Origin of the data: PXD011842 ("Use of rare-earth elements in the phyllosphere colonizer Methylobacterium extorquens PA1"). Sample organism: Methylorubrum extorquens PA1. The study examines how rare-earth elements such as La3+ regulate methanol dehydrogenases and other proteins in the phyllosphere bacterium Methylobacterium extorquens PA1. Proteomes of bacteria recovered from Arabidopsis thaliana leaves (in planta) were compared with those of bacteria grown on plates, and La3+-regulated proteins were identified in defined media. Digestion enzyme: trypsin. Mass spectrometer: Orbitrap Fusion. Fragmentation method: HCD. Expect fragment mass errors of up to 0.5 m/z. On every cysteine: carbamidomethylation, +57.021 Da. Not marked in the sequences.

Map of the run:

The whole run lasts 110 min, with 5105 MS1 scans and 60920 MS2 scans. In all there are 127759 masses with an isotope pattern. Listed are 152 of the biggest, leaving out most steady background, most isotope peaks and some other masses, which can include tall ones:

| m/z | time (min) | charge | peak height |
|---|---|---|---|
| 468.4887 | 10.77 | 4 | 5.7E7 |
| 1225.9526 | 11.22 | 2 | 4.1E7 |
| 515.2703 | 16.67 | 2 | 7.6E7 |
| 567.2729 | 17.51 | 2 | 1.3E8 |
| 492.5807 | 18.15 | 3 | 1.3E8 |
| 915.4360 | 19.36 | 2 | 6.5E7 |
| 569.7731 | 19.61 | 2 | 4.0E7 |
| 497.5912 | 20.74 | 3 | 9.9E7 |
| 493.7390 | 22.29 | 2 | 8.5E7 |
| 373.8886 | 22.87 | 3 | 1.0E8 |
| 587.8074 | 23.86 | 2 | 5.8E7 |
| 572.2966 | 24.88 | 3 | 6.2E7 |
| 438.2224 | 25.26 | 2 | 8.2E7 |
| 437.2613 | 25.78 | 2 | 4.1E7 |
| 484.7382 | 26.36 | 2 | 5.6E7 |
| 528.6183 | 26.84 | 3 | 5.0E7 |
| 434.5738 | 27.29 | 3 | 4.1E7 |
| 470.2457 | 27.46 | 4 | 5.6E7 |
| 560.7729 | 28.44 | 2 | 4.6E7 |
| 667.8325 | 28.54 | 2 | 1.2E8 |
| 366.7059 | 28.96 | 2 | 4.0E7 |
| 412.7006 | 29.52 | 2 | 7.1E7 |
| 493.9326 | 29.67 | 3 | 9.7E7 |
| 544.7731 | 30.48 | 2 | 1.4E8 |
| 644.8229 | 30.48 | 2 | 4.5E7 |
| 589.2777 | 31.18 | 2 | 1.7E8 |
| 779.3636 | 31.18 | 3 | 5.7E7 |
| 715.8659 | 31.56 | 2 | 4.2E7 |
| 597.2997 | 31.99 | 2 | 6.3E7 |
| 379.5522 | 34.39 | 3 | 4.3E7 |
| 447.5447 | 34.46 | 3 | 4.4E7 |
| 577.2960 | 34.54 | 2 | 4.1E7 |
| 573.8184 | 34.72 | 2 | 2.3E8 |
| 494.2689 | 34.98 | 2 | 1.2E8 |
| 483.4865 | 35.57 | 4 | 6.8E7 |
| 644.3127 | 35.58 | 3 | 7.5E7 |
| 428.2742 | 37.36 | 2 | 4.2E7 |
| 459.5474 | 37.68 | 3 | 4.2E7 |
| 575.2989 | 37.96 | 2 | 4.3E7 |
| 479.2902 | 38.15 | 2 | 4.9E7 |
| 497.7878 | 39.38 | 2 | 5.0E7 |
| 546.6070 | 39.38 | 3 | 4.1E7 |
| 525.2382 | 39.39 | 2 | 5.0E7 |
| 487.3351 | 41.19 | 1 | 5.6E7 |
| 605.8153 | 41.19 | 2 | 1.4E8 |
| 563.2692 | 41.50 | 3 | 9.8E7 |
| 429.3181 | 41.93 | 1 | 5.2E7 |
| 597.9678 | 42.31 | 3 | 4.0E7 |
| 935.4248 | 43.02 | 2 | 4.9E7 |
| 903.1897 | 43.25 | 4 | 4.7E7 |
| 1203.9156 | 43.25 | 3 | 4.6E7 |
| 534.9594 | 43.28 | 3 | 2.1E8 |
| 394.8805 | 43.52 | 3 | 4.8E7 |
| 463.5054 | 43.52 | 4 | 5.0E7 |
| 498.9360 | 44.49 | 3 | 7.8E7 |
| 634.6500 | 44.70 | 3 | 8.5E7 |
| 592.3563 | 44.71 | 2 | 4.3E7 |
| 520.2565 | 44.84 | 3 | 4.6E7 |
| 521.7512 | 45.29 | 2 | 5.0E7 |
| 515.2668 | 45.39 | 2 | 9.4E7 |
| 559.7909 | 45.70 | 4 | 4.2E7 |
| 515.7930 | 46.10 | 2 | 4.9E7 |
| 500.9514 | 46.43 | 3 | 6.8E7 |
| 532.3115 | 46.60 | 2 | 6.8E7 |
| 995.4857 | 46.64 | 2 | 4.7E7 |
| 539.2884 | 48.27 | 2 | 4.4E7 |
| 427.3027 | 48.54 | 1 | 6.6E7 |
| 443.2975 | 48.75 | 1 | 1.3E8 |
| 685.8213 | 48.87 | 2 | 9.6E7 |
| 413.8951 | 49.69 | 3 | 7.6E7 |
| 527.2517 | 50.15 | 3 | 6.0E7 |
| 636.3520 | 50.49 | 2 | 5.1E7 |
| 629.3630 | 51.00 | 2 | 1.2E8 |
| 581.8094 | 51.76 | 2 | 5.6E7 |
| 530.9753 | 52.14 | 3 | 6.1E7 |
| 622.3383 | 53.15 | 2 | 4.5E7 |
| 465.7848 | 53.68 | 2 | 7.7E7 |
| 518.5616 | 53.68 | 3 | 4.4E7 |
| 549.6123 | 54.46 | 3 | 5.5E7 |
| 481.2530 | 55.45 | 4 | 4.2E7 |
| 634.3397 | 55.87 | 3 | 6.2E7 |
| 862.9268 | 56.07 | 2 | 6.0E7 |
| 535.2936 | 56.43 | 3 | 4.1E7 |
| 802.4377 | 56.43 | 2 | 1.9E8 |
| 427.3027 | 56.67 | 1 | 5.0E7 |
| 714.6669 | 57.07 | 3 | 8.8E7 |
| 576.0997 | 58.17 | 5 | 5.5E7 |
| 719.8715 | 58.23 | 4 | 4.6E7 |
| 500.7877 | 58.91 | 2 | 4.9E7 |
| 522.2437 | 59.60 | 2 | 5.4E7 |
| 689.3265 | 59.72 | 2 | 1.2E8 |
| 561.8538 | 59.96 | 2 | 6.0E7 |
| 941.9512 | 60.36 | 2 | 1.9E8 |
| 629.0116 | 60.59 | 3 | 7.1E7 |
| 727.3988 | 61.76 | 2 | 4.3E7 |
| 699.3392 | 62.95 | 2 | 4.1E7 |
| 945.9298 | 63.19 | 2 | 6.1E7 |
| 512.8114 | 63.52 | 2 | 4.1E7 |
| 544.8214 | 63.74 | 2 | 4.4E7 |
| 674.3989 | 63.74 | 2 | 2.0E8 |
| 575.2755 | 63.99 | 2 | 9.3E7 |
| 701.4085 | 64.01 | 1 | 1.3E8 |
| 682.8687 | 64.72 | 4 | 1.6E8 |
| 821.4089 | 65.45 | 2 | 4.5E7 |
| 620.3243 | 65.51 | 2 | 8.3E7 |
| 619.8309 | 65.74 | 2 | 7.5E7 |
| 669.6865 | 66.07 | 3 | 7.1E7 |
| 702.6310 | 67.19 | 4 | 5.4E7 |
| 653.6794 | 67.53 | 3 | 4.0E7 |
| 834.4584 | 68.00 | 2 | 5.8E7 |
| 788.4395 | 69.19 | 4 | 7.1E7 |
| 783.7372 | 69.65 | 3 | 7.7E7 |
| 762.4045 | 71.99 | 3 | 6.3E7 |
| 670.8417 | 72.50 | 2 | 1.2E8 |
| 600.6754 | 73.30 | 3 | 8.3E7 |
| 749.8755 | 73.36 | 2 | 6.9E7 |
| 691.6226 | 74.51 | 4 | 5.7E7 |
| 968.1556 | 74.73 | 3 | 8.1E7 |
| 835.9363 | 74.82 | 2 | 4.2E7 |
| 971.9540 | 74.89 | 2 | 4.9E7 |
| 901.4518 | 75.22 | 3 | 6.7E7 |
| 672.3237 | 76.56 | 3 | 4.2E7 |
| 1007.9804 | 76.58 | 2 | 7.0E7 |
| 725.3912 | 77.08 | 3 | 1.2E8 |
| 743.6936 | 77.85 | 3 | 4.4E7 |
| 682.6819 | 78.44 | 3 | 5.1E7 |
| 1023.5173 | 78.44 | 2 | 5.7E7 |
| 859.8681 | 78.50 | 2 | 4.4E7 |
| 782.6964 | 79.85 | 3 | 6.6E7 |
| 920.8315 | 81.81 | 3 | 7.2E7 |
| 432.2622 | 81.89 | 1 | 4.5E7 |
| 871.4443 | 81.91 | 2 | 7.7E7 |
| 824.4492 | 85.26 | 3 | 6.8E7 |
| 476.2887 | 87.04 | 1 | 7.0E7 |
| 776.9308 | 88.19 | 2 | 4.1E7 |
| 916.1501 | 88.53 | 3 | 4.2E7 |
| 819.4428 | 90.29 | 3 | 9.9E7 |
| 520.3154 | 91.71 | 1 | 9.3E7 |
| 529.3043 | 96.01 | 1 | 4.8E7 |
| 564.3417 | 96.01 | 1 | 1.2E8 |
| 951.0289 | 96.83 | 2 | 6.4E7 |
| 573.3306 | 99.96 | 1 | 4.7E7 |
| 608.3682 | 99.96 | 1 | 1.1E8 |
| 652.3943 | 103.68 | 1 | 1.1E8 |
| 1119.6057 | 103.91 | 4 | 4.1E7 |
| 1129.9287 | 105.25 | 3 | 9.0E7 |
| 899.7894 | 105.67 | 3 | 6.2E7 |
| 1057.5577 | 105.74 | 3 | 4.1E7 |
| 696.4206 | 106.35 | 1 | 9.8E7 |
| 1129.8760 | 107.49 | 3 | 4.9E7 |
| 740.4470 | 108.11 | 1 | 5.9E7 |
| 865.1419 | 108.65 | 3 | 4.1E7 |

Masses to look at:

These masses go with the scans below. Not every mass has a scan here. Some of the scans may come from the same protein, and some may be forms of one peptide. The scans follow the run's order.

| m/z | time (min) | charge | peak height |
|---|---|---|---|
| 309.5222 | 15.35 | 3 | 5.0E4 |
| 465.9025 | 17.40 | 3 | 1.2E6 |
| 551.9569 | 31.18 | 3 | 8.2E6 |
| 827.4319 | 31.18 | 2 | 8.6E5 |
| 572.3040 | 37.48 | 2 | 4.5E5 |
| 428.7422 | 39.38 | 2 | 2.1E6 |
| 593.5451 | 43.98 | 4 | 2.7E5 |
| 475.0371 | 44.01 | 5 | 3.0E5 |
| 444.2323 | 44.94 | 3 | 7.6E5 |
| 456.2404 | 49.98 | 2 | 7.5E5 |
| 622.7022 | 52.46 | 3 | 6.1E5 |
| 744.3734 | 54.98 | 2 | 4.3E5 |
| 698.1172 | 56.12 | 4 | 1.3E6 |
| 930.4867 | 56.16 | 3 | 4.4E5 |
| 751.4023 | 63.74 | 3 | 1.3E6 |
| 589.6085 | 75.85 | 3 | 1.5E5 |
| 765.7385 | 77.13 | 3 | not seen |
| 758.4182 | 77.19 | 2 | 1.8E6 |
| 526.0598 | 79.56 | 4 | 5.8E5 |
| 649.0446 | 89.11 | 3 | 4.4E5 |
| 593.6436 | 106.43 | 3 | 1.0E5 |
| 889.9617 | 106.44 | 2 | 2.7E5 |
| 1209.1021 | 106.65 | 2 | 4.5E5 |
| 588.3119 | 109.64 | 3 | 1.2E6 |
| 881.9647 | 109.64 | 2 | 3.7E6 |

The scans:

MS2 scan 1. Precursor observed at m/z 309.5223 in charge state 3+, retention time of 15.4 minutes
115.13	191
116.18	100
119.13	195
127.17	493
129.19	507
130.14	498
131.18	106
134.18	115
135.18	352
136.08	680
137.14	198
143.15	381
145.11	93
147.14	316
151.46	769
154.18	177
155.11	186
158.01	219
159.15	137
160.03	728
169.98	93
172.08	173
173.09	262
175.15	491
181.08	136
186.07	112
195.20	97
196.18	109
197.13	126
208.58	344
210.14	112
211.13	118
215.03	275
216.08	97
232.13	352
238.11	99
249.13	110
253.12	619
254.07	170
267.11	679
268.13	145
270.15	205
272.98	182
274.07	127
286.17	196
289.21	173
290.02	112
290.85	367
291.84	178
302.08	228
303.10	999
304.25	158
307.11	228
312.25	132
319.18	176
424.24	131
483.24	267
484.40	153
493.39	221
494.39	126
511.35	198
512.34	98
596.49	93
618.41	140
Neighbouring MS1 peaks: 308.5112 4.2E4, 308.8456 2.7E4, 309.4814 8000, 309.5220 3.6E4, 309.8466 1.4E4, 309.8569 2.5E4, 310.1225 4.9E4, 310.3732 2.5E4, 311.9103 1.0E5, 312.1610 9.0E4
Explained peaks: 175.15 [y1], 208.58 [y4^2+], 232.13 [y2], 270.15 [b2], 303.10 [y3], 424.24 [b4], 511.35 [b5]
Interpretation: LRPGSLAGR (0.99)
From: RsmB/NOP family class I SAM-dependent RNA methyltransferase (KEC54_16365, A0AAX3W9R4, Methylorubrum extorquens)

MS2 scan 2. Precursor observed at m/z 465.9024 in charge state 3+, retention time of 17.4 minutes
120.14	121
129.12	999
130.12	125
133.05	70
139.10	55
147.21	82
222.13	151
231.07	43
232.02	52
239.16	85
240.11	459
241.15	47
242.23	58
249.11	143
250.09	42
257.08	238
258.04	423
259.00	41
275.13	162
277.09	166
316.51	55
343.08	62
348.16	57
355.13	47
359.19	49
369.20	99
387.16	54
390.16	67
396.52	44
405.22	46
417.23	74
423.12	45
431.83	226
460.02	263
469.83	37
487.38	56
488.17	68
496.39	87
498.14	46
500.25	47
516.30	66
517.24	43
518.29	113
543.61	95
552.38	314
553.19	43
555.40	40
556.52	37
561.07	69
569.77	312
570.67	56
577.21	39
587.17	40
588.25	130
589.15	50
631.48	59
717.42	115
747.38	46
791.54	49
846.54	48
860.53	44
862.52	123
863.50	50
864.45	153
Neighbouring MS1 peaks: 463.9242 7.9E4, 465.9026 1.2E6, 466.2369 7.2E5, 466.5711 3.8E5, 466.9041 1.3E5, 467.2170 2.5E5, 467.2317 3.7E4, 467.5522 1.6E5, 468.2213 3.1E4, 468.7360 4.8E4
Explained peaks: 120.14 [imm. F], 129.12 [y1-18], 147.21 [y1], 240.11 [b2-18], 257.08 [y2-18], 258.04 [b2], 275.13 [y2], 390.16 [y3], 405.22 [b3], 431.83 [y7^2+], 460.02 [precursor-18^3+], 496.39 [y8^2+], 500.25 [y4-18], 516.30 [b4-18], 518.29 [y4], 552.38 [b9-18^2+], 569.77 [y9^2+], 631.48 [y5], 791.54 [y6], 862.52 [y7], 863.50 [y7 isotope]
Interpretation: EKFEACLKDQK (0.99)
From: Thioredoxin domain-containing protein (TK0001_2558, A0A2N9APU6, Methylorubrum extorquens)

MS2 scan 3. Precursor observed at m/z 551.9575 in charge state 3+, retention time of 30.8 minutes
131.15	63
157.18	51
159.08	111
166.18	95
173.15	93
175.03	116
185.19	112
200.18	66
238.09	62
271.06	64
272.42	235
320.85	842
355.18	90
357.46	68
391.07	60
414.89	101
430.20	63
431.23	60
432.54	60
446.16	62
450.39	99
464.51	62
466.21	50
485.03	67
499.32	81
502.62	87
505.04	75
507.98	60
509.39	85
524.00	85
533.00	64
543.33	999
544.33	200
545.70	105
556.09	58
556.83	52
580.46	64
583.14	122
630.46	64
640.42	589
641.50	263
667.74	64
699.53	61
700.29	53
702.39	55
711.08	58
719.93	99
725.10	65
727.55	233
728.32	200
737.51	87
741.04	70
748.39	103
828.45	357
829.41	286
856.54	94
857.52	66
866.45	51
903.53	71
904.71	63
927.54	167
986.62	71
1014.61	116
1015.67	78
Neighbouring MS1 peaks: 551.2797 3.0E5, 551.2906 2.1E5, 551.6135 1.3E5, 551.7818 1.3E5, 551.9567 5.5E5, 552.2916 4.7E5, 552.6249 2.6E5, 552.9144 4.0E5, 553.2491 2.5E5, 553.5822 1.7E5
Explained peaks: 131.15 [a2], 157.18 [y1-18], 159.08 [b2], 175.03 [y1], 272.42 [y5^2+], 320.85 [y6^2+], 414.89 [b8^2+], 464.51 [b9^2+], 507.98 [b10^2+], 543.33 [y5], 544.33 [y5 isotope], 640.42 [y6], 641.50 [y6 isotope], 699.53 [b7], 727.55 [y7], 748.39 [y14^2+], 828.45 [b8], 927.54 [b9], 1014.61 [b10], 1015.67 [b10 isotope]
Interpretation: SAERPTGEVSPPSAIR (0.99)
From: Serine/threonine protein kinase (KEC54_22785, A0AAX3WCG6, Methylorubrum extorquens)

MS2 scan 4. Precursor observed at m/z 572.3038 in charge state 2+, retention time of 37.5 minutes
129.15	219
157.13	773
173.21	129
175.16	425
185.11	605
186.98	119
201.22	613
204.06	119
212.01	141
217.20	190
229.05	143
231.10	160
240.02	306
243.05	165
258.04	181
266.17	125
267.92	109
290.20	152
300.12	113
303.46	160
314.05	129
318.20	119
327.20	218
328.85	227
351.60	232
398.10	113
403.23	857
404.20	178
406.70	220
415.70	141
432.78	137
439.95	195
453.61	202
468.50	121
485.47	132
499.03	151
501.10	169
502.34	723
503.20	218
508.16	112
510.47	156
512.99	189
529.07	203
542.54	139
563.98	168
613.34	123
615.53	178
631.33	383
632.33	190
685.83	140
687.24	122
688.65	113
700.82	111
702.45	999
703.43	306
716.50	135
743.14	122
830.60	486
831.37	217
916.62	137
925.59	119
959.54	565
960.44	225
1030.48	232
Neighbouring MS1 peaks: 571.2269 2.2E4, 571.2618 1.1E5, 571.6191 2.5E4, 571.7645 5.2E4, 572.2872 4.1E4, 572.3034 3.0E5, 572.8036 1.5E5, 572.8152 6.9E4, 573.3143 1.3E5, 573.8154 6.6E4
Explained peaks: 157.13 [a2], 175.16 [y1], 185.11 [b2], 290.20 [y2], 403.23 [y3], 404.20 [y3 isotope], 502.34 [y4], 503.20 [y4 isotope], 613.34 [y5-18], 631.33 [y5], 632.33 [y5 isotope], 702.45 [y6], 703.43 [y6 isotope], 830.60 [y7], 959.54 [y8], 960.44 [y8 isotope], 1030.48 [y9]
Interpretation: LAEQAEVLDR (0.99)
From: RsmB/NOP family class I SAM-dependent RNA methyltransferase (KEC54_16365, A0AAX3W9R4, Methylorubrum extorquens)

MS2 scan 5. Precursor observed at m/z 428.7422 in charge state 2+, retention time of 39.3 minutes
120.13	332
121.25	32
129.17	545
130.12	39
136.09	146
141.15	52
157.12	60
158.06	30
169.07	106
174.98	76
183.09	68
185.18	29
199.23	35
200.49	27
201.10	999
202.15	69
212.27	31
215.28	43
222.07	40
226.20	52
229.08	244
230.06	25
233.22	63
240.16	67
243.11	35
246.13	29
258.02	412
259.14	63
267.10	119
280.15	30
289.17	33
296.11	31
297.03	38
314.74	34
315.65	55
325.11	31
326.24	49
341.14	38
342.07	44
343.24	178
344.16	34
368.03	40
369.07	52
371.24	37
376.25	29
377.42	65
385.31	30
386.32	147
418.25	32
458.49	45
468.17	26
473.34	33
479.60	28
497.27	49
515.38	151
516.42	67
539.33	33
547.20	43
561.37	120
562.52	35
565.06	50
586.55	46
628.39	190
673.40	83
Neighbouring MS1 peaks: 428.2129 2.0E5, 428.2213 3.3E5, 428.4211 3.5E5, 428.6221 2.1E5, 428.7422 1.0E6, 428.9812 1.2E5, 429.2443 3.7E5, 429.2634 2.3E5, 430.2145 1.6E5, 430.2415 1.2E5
Explained peaks: 201.10 [a2], 229.08 [b2], 240.16 [y3-18], 258.02 [y3], 386.32 [y4], 497.27 [y5-18], 515.38 [y5], 516.42 [y5 isotope], 628.39 [y6]
Interpretation: DLLEKPAA (0.85)
From: Formylmethanofuran--tetrahydromethanopterin formyltransferase (ffsA, A0ABF7PFI7, Methylorubrum extorquens)

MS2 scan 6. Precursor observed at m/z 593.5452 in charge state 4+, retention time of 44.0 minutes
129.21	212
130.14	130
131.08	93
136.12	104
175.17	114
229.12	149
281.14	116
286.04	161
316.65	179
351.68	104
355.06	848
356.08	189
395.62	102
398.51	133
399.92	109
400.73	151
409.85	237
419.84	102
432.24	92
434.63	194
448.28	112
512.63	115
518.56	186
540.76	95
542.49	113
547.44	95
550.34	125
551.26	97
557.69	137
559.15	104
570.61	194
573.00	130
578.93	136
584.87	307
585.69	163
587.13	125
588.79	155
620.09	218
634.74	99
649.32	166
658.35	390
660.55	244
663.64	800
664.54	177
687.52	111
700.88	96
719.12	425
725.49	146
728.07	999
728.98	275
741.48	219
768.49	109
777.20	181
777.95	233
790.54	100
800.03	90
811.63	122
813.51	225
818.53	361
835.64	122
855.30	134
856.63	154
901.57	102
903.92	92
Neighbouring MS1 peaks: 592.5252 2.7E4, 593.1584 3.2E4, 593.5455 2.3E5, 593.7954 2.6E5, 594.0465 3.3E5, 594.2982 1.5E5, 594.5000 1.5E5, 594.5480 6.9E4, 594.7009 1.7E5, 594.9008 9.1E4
Explained peaks: 175.17 [y1], 409.85 [b8^2+], 448.28 [y4], 547.44 [b5], 620.09 [y11^2+], 660.55 [b6], 663.64 [y12^2+], 719.12 [y13-18^2+], 728.07 [y13^2+], 818.53 [b8], 856.63 [y16^2+]
Interpretation: FRDGALSAVESVDRPADHMAAR (0.99)
From: FAD-dependent oxidoreductase (KEC54_04900, A0AAX3WH97, Methylorubrum extorquens)

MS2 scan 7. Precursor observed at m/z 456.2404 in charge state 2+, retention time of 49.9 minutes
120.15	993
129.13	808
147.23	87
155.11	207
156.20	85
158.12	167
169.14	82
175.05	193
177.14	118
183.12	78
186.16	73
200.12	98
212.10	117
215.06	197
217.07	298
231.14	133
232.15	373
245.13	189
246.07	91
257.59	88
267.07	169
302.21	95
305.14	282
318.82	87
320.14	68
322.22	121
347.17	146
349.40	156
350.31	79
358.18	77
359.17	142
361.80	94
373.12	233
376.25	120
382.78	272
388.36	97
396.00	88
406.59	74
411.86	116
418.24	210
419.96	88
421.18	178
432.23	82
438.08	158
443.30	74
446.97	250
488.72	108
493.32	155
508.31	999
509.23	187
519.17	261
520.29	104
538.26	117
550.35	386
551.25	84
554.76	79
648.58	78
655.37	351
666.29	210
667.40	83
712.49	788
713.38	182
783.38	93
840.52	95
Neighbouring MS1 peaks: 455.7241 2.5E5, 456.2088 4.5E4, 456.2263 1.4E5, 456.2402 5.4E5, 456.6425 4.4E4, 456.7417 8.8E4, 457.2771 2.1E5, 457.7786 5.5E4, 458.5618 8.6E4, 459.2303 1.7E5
Explained peaks: 120.15 [imm. F], 129.13 [b2], 158.12 [y1-17], 175.05 [y1], 183.12 [b3-17], 200.12 [b3], 305.14 [y2-17], 322.22 [y2], 421.18 [y3], 508.31 [y4], 509.23 [y4 isotope], 655.37 [y5], 712.49 [y6], 713.38 [y6 isotope], 783.38 [y7], 840.52 [y8]
Interpretation: AGAGFSVFR (0.99)
From: FAD-dependent oxidoreductase (KEC54_04900, A0AAX3WH97, Methylorubrum extorquens)

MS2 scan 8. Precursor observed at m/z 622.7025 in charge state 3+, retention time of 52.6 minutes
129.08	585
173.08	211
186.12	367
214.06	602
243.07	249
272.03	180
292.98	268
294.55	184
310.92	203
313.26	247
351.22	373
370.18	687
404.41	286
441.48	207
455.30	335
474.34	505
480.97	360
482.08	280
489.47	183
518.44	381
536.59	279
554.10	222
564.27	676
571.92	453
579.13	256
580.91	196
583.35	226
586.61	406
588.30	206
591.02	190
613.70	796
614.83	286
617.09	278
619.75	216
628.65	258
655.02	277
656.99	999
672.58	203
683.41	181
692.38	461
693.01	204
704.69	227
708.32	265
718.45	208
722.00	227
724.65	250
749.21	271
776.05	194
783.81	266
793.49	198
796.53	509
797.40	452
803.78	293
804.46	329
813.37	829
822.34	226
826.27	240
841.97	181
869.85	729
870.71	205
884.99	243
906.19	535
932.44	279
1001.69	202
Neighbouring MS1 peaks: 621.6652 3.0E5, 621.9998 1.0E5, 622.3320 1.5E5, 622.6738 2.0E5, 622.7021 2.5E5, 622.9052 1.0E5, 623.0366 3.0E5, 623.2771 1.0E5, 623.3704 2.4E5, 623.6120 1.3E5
Explained peaks: 186.12 [b3^2+], 214.06 [a2], 313.26 [y2-18], 370.18 [b3], 571.92 [y11^2+], 583.35 [b12^2+ or a6], 617.09 [precursor-18^3+], 628.65 [y12^2+], 656.99 [y13^2+], 683.41 [y6-18 or y14-18^2+], 692.38 [y14^2+], 724.65 [b7], 749.21 [y15^2+], 813.37 [y16^2+], 869.85 [y17^2+]
Interpretation: KLQIAGLAAPSDASVLRR (0.99)
From: FAD-dependent oxidoreductase (KEC54_04900, A0AAX3WH97, Methylorubrum extorquens)

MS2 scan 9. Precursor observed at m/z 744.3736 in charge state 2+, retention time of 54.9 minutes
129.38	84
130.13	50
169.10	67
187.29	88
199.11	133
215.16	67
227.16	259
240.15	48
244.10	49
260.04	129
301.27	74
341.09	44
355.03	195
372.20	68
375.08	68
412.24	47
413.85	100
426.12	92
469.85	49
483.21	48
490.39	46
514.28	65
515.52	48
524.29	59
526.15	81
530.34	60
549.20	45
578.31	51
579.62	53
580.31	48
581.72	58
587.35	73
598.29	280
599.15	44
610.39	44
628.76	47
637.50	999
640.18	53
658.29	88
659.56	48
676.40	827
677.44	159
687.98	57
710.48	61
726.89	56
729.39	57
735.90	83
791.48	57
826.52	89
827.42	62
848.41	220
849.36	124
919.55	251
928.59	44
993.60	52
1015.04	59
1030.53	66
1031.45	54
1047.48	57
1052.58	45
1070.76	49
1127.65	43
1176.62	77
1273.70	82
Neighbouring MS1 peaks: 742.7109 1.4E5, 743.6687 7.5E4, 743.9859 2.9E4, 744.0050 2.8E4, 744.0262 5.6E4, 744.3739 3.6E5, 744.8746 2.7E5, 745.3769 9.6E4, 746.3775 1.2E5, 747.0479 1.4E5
Explained peaks: 130.13 [y1-17], 187.29 [a2], 215.16 [b2], 260.04 [y2], 375.08 [y3], 524.29 [y10^2+], 637.50 [y12^2+], 640.18 [b6], 658.29 [y6-18], 676.40 [y6], 677.44 [y6 isotope], 687.98 [y13^2+], 791.48 [y7], 848.41 [y8], 849.36 [y8 isotope], 919.55 [y9], 1030.53 [y10-17], 1031.45 [y10-17 isotope], 1047.48 [y10], 1176.62 [y11], 1273.70 [y12]
Interpretation: LTPEQAGDPGFDLK (0.99)
From: FAD-dependent oxidoreductase (KEC54_04900, A0AAX3WH97, Methylorubrum extorquens)

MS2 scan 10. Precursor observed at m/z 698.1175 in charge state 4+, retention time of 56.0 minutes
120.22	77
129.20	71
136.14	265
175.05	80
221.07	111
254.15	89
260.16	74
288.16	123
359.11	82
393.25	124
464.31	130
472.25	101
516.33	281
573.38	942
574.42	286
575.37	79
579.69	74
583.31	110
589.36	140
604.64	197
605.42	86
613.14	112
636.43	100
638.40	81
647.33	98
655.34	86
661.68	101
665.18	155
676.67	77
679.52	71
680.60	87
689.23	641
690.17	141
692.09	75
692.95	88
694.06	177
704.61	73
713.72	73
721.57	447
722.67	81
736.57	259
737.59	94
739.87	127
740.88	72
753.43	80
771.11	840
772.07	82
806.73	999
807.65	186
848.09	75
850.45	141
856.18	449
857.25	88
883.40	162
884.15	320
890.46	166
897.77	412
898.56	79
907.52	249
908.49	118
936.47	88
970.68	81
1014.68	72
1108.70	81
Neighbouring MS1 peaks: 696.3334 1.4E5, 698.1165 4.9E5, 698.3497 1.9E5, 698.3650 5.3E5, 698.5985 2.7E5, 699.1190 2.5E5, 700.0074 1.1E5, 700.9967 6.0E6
Explained peaks: 136.14 [imm. Y], 175.05 [y1], 393.25 [b4], 464.31 [b5], 516.33 [y5], 573.38 [y6], 574.42 [y6 isotope], 636.43 [b7 or b13^2+], 665.18 [b14^2+], 721.57 [b15^2+], 771.11 [b16^2+], 806.73 [b17^2+], 850.45 [y8], 856.18 [b18^2+], 883.40 [y27^3+ or y18-18^2+], 890.46 [y9-17], 897.77 [b19-18^2+], 907.52 [y9], 908.49 [y9 isotope], 970.68 [b21^2+]
Interpretation: AALHAATEIGAQHGLVAVTAGNYGGNLGR (0.99)
From: Formylmethanofuran--tetrahydromethanopterin formyltransferase (ffsA, A0ABF7PFI7, Methylorubrum extorquens)

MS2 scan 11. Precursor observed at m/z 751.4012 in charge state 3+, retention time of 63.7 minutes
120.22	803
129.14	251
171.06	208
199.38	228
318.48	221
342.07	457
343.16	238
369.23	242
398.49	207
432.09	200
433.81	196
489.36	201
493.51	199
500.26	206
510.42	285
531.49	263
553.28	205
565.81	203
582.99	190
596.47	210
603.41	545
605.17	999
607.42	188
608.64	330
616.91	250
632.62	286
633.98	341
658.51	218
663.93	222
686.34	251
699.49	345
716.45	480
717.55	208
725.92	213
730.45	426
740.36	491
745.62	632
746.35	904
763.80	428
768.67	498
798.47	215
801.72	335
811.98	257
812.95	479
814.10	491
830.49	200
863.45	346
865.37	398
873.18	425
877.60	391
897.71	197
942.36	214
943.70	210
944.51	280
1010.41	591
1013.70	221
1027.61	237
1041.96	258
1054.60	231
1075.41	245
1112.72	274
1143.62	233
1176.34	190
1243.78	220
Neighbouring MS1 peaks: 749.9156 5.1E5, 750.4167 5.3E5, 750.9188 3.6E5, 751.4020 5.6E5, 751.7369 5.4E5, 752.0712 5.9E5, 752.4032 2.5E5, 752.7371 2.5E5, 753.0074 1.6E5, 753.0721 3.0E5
Explained peaks: 120.22 [imm. F], 171.06 [b2], 369.23 [b4-18], 489.36 [y4], 500.26 [b5], 603.41 [y5], 605.17 [y10^2+], 686.34 [b13-18^2+], 716.45 [y6], 717.55 [y6 isotope], 745.62 [precursor-18^3+], 763.80 [y13^2+], 768.67 [b14^2+], 812.95 [y14^2+], 863.45 [y7], 943.70 [b9], 1010.41 [y8], 1041.96 [y18^2+]
Interpretation: GLDTLKVESTPTFFINGEKR (0.99)
From: Thioredoxin domain-containing protein (TK0001_2558, A0A2N9APU6, Methylorubrum extorquens)

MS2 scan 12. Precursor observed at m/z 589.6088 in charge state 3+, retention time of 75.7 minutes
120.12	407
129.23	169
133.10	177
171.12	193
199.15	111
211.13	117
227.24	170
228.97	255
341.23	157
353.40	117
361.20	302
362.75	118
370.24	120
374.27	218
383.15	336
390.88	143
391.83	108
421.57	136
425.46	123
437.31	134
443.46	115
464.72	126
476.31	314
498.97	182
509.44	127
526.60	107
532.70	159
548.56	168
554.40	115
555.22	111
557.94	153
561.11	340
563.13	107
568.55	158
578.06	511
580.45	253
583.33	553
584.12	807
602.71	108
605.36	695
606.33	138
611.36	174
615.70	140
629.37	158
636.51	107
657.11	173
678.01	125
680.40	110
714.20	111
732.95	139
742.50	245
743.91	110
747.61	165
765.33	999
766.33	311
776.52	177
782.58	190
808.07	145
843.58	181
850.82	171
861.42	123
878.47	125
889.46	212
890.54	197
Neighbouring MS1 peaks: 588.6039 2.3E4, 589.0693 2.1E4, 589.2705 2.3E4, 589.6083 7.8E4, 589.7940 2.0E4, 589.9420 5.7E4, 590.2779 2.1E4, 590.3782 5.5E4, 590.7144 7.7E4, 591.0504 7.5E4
Explained peaks: 120.12 [imm. F], 211.13 [b2], 361.20 [y3], 383.15 [y6^2+], 476.31 [y4], 578.06 [y9^2+], 605.36 [y5], 747.61 [b13^2+], 765.33 [y6], 766.33 [y6 isotope], 878.47 [y7], 889.46 [b8]
Interpretation: IPVMDGEFLCEDSVR (0.99)
From: Formylmethanofuran--tetrahydromethanopterin formyltransferase (ffsA, A0ABF7PFI7, Methylorubrum extorquens)

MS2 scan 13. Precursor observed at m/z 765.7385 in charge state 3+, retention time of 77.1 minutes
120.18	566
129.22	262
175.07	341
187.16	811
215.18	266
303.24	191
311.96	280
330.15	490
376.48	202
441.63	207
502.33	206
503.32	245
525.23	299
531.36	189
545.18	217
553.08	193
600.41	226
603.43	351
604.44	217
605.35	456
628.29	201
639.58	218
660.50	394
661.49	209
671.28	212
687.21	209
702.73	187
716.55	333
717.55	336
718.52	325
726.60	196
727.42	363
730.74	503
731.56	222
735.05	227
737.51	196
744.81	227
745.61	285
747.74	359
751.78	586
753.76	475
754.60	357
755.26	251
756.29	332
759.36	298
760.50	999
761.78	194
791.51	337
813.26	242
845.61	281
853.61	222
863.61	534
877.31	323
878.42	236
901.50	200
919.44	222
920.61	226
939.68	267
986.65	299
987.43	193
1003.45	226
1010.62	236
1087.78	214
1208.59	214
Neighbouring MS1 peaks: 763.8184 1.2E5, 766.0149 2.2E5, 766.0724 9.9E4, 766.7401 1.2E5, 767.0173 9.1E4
Against scan 11, this peptide measures about 43.01 Da heavier. Recurring here: that scan's y5, y6, y7, y8 and y14^2+. Moved by the same mass: that scan's b9 to 986.65.
Explained peaks: 120.18 [imm. F], 175.07 [y1], 303.24 [y2], 603.43 [y5], 716.55 [y6], 813.26 [y14^2+], 845.61 [y7-18], 863.61 [y7], 877.31 [y15^2+], 986.65 [b9], 1010.62 [y8], 1087.78 [b10]
Interpretation: [+43.0058]-GLDTLKVESTPTFFINGEKR (0.70)
From: Thioredoxin domain-containing protein (TK0001_2558, A0A2N9APU6, Methylorubrum extorquens), if the peptide is right

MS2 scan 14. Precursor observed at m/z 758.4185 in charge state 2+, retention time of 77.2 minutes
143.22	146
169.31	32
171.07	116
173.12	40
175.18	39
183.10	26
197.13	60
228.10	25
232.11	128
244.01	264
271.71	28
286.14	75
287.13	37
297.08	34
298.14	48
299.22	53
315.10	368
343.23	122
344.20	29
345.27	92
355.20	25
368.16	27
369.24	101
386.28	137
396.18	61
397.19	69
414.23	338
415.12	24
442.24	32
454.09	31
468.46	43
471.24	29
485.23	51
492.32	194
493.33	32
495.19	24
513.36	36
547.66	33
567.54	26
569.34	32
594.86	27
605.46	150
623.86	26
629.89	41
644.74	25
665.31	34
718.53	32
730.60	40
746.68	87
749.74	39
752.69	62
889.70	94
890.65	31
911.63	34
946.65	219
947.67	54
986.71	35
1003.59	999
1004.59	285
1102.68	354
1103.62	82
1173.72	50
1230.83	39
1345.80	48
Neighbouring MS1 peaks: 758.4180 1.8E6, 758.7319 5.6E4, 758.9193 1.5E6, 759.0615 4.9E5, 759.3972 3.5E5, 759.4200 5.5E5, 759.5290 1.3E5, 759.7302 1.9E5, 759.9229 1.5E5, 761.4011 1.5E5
Explained peaks: 143.22 [a2], 171.07 [b2], 175.18 [y1], 232.11 [y2], 286.14 [b3], 343.23 [b4], 345.27 [y3], 386.28 [a5], 396.18 [b5-18], 397.19 [b5-17], 414.23 [b5], 415.12 [b5 isotope], 485.23 [a6], 492.32 [y4], 493.33 [y4 isotope], 513.36 [b6], 605.46 [y5], 718.53 [y6], 889.70 [y8], 890.65 [y8 isotope], 911.63 [b11], 946.65 [y9], 947.67 [y9 isotope], 1003.59 [y10], 1004.59 [y10 isotope], 1102.68 [y11], 1103.62 [y11 isotope], 1173.72 [y12], 1230.83 [y13], 1345.80 [y14]
Interpretation: AVDGAVGGGNLLFLGR (0.99)
From: Formylmethanofuran--tetrahydromethanopterin formyltransferase (ffsA, A0ABF7PFI7, Methylorubrum extorquens)

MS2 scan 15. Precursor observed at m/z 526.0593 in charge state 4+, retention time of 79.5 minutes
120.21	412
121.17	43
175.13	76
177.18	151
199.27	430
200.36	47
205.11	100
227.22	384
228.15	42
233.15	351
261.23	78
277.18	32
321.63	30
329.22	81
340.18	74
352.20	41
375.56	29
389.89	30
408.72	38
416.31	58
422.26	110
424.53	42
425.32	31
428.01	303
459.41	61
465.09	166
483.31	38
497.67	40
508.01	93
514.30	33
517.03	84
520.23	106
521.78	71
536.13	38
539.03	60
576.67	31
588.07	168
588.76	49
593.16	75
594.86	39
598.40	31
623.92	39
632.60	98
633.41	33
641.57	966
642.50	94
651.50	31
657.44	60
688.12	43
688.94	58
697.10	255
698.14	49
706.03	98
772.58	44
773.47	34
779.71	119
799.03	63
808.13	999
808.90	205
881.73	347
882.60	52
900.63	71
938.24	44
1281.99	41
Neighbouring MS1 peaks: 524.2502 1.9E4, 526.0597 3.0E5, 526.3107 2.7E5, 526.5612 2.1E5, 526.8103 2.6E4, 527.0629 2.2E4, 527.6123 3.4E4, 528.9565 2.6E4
Explained peaks: 120.21 [imm. F], 175.13 [y1], 199.27 [a2], 227.22 [b2], 329.22 [y5^2+], 340.18 [b3], 416.31 [y3], 422.26 [y11-18^3+ or y11-17^3+], 428.01 [y11^3+], 465.09 [y12-18^3+], 520.23 [y13^3+], 588.07 [y15^3+], 632.60 [y11-18^2+], 641.57 [y11^2+], 657.44 [y5], 697.10 [y12-18^2+], 706.03 [y12^2+], 772.58 [y6], 779.71 [y13^2+], 808.13 [y14^2+], 881.73 [y15^2+], 900.63 [y7], 938.24 [y16^2+]
Interpretation: ILLFGFEPNGLKDQLLKR (0.99)
From: Formylmethanofuran--tetrahydromethanopterin formyltransferase (ffsA, A0ABF7PFI7, Methylorubrum extorquens)

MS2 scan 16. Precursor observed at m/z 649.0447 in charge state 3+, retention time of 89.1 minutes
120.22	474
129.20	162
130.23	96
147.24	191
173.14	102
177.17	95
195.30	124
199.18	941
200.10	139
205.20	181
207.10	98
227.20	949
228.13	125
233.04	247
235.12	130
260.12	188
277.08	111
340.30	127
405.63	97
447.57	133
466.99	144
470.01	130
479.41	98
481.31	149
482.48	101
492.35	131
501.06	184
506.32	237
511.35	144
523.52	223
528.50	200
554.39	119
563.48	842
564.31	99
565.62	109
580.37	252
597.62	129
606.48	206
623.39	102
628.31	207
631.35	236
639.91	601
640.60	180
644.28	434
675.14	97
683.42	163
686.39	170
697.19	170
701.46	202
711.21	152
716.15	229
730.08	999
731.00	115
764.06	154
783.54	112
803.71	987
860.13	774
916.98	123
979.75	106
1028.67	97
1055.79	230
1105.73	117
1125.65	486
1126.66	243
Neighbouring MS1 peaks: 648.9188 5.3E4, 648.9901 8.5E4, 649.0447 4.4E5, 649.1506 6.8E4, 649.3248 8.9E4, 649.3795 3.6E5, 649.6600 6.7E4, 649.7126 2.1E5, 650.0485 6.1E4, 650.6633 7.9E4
Against scan 15, this peptide measures about 156.10 Da lighter. Recurring here: that scan's b2 and b3. Moved by the same mass, divided by the ion's charge: scan 15's y3 to 260.12 (y2 here), y11^2+ to 563.48 (y10^2+ here), y12^2+ to 628.31 (y11^2+ here), y13^2+ to 701.46 (y12^2+ here), y14^2+ to 730.08 (y13^2+ here).
Explained peaks: 120.22 [imm. F], 147.24 [y1], 199.18 [a2], 227.20 [b2], 260.12 [y2], 340.30 [b3], 563.48 [y10^2+], 628.31 [y11^2+], 701.46 [y12^2+], 730.08 [y13^2+], 803.71 [y14^2+], 860.13 [y15^2+], 916.98 [y16^2+], 1028.67 [y9], 1125.65 [y10], 1126.66 [y10 isotope]
Interpretation: ILLFGFEPNGLKDQLLK (0.99)
From: Formylmethanofuran--tetrahydromethanopterin formyltransferase (ffsA, A0ABF7PFI7, Methylorubrum extorquens)

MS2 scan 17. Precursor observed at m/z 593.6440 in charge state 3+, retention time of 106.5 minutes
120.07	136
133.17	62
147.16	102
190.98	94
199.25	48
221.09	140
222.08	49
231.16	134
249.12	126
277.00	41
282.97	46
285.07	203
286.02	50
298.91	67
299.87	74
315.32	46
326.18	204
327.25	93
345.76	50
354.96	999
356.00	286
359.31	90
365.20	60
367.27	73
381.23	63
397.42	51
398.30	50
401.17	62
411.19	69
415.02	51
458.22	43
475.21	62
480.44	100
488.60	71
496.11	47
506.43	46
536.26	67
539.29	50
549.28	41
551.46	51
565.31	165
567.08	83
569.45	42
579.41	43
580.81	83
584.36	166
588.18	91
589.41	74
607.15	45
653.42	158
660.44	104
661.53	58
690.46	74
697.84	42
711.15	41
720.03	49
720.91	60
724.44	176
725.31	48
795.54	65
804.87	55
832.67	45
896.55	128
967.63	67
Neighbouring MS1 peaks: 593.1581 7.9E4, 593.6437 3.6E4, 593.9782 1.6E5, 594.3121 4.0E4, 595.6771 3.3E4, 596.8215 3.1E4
Explained peaks: 120.07 [imm. F], 249.12 [a2], 359.31 [y3], 506.43 [y4], 584.36 [b5-18], 653.42 [y5], 724.44 [y6], 725.31 [y6 isotope], 795.54 [y7], 896.55 [y8], 967.63 [y9]
Interpretation: EFPLDPLATAAFM[+15.9949]LAR (0.99)
From: Thioredoxin domain-containing protein (TK0001_2558, A0A2N9APU6, Methylorubrum extorquens)

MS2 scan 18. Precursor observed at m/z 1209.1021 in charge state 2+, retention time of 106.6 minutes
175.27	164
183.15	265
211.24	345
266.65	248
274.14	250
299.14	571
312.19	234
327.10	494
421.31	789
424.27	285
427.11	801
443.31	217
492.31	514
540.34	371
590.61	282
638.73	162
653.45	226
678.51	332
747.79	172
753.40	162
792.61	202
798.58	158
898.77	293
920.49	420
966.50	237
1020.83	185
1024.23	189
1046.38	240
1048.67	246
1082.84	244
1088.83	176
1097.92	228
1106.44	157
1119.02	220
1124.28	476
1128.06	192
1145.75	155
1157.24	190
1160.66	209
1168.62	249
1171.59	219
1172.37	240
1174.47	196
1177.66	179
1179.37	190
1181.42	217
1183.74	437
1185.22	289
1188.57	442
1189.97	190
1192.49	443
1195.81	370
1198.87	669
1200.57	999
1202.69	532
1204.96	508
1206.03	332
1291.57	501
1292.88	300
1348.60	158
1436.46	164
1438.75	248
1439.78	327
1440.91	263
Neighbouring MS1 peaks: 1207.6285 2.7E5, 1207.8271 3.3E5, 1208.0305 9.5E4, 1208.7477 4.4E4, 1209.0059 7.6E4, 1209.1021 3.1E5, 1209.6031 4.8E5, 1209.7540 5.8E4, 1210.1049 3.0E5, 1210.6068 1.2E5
Explained peaks: 175.27 [y1], 274.14 [y2], 299.14 [a2], 327.10 [b2], 421.31 [y3], 424.27 [b3], 492.31 [y4], 678.51 [y5], 753.40 [b6], 920.49 [y7], 1048.67 [y8], 1128.06 [y18^2+], 1200.57 [precursor-18^2+], 1291.57 [y10], 1438.75 [y11]
Interpretation: YYPITDLLFDQQQNWAFVR (0.99)
From: Thioredoxin domain-containing protein (TK0001_2558, A0A2N9APU6, Methylorubrum extorquens)

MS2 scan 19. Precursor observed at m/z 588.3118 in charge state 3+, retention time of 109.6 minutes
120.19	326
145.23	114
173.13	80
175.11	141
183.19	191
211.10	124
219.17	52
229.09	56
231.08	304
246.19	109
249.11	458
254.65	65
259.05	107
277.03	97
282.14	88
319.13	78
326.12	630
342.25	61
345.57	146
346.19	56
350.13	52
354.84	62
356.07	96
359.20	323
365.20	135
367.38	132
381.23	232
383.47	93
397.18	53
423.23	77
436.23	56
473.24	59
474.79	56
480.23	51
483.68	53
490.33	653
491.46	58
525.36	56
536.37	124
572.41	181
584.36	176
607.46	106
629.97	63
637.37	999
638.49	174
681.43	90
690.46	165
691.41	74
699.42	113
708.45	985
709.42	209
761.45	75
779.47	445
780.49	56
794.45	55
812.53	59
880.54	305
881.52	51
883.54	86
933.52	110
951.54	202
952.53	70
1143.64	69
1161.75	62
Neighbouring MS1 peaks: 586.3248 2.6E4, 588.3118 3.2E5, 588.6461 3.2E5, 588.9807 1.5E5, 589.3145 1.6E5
Relative to scan 17, the neutral mass is about 16.00 Da lighter. Shared peaks include that scan's y3. Moved by the same mass: scan 17's y4 to 490.33, y5 to 637.37, y6 to 708.45, y7 to 779.47, y8 to 880.54.
Explained peaks: 120.19 [imm. F], 175.11 [y1], 229.09 [y2-17], 246.19 [y2], 249.11 [a2], 259.05 [b2-18], 277.03 [b2], 319.13 [y5^2+], 342.25 [y3-17], 346.19 [a3], 354.84 [y6^2+], 359.20 [y3], 473.24 [y4-17], 490.33 [y4], 491.46 [y4 isotope], 572.41 [y11-18^2+], 584.36 [b5-18], 629.97 [y12-18^2+], 637.37 [y5], 638.49 [y5 isotope], 681.43 [b6-18], 690.46 [y6-18], 699.42 [b6], 708.45 [y6], 709.42 [y6 isotope], 761.45 [y7-18], 779.47 [y7], 780.49 [y7 isotope], 794.45 [b7-18], 812.53 [b7], 880.54 [y8], 881.52 [y8 isotope], 883.54 [b8], 933.52 [y9-18], 951.54 [y9], 952.53 [y9 isotope], 1143.64 [y11-18], 1161.75 [y11]
Interpretation: EFPLDPLATAAFMLAR (0.99)
From: Thioredoxin domain-containing protein (TK0001_2558, A0A2N9APU6, Methylorubrum extorquens)

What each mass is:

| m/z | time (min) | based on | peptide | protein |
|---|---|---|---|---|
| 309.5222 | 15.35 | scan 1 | LRPGSLAGR | RsmB/NOP family class I SAM-dependent RNA methyltransferase (A0AAX3W9R4) |
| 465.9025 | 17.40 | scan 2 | EKFEACLKDQK | Thioredoxin domain-containing protein (A0A2N9APU6) |
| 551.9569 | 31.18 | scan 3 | SAERPTGEVSPPSAIR | Serine/threonine protein kinase (A0AAX3WCG6) |
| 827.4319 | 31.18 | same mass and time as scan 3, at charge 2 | SAERPTGEVSPPSAIR | Serine/threonine protein kinase (A0AAX3WCG6) |
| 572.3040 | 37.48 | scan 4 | LAEQAEVLDR | RsmB/NOP family class I SAM-dependent RNA methyltransferase (A0AAX3W9R4) |
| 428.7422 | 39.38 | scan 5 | DLLEKPAA | ffsA |
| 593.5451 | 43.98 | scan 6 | FRDGALSAVESVDRPADHMAAR | FAD-dependent oxidoreductase (A0AAX3WH97) |
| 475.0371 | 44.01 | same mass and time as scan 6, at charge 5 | FRDGALSAVESVDRPADHMAAR | FAD-dependent oxidoreductase (A0AAX3WH97) |
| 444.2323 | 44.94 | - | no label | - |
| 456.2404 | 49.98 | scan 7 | AGAGFSVFR | FAD-dependent oxidoreductase (A0AAX3WH97) |
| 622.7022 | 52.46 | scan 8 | KLQIAGLAAPSDASVLRR | FAD-dependent oxidoreductase (A0AAX3WH97) |
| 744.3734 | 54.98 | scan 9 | LTPEQAGDPGFDLK | FAD-dependent oxidoreductase (A0AAX3WH97) |
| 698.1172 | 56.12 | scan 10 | AALHAATEIGAQHGLVAVTAGNYGGNLGR | ffsA |
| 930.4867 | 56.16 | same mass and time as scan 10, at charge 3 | AALHAATEIGAQHGLVAVTAGNYGGNLGR | ffsA |
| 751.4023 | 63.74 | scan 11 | GLDTLKVESTPTFFINGEKR | Thioredoxin domain-containing protein (A0A2N9APU6) |
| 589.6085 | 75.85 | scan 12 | IPVMDGEFLCEDSVR | ffsA |
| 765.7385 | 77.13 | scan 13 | [+43.0058]-GLDTLKVESTPTFFINGEKR (uncertain) | Thioredoxin domain-containing protein (A0A2N9APU6), if the peptide is right |
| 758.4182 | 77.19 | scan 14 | AVDGAVGGGNLLFLGR | ffsA |
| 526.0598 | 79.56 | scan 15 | ILLFGFEPNGLKDQLLKR | ffsA |
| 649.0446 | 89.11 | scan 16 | ILLFGFEPNGLKDQLLK | ffsA |
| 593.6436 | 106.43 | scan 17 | EFPLDPLATAAFM[+15.9949]LAR | Thioredoxin domain-containing protein (A0A2N9APU6) |
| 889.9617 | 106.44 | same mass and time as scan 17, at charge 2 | EFPLDPLATAAFM[+15.9949]LAR | Thioredoxin domain-containing protein (A0A2N9APU6) |
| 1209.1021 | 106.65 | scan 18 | YYPITDLLFDQQQNWAFVR | Thioredoxin domain-containing protein (A0A2N9APU6) |
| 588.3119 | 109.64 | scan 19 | EFPLDPLATAAFMLAR | Thioredoxin domain-containing protein (A0A2N9APU6) |
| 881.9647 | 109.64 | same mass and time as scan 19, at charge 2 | EFPLDPLATAAFMLAR | Thioredoxin domain-containing protein (A0A2N9APU6) |

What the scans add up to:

- Scans 1 and 4: 2 peptides of RsmB/NOP family class I SAM-dependent RNA methyltransferase (KEC54_16365, A0AAX3W9R4, Methylorubrum extorquens). These scans cover residues 349-367 of its 449 residues.
- Scans 2, 11, 17, 18 and 19: 4 peptides of Thioredoxin domain-containing protein (TK0001_2558, A0A2N9APU6, Methylorubrum extorquens). These scans cover residues 96-111, 118-136, 157-167 and 179-198 of its 217 residues. Scan 13 may belong here too.
- Scans 5, 10, 12, 14, 15 and 16: 6 peptides of Formylmethanofuran--tetrahydromethanopterin formyltransferase (ffsA, A0ABF7PFI7, Methylorubrum extorquens). These scans cover residues 77-94, 149-179, 269-297 and 304-311 of its 311 residues.
- Scans 6, 7, 8 and 9: 4 peptides of FAD-dependent oxidoreductase (KEC54_04900, A0AAX3WH97, Methylorubrum extorquens). These scans cover residues 338-386 and 395-408 of its 413 residues.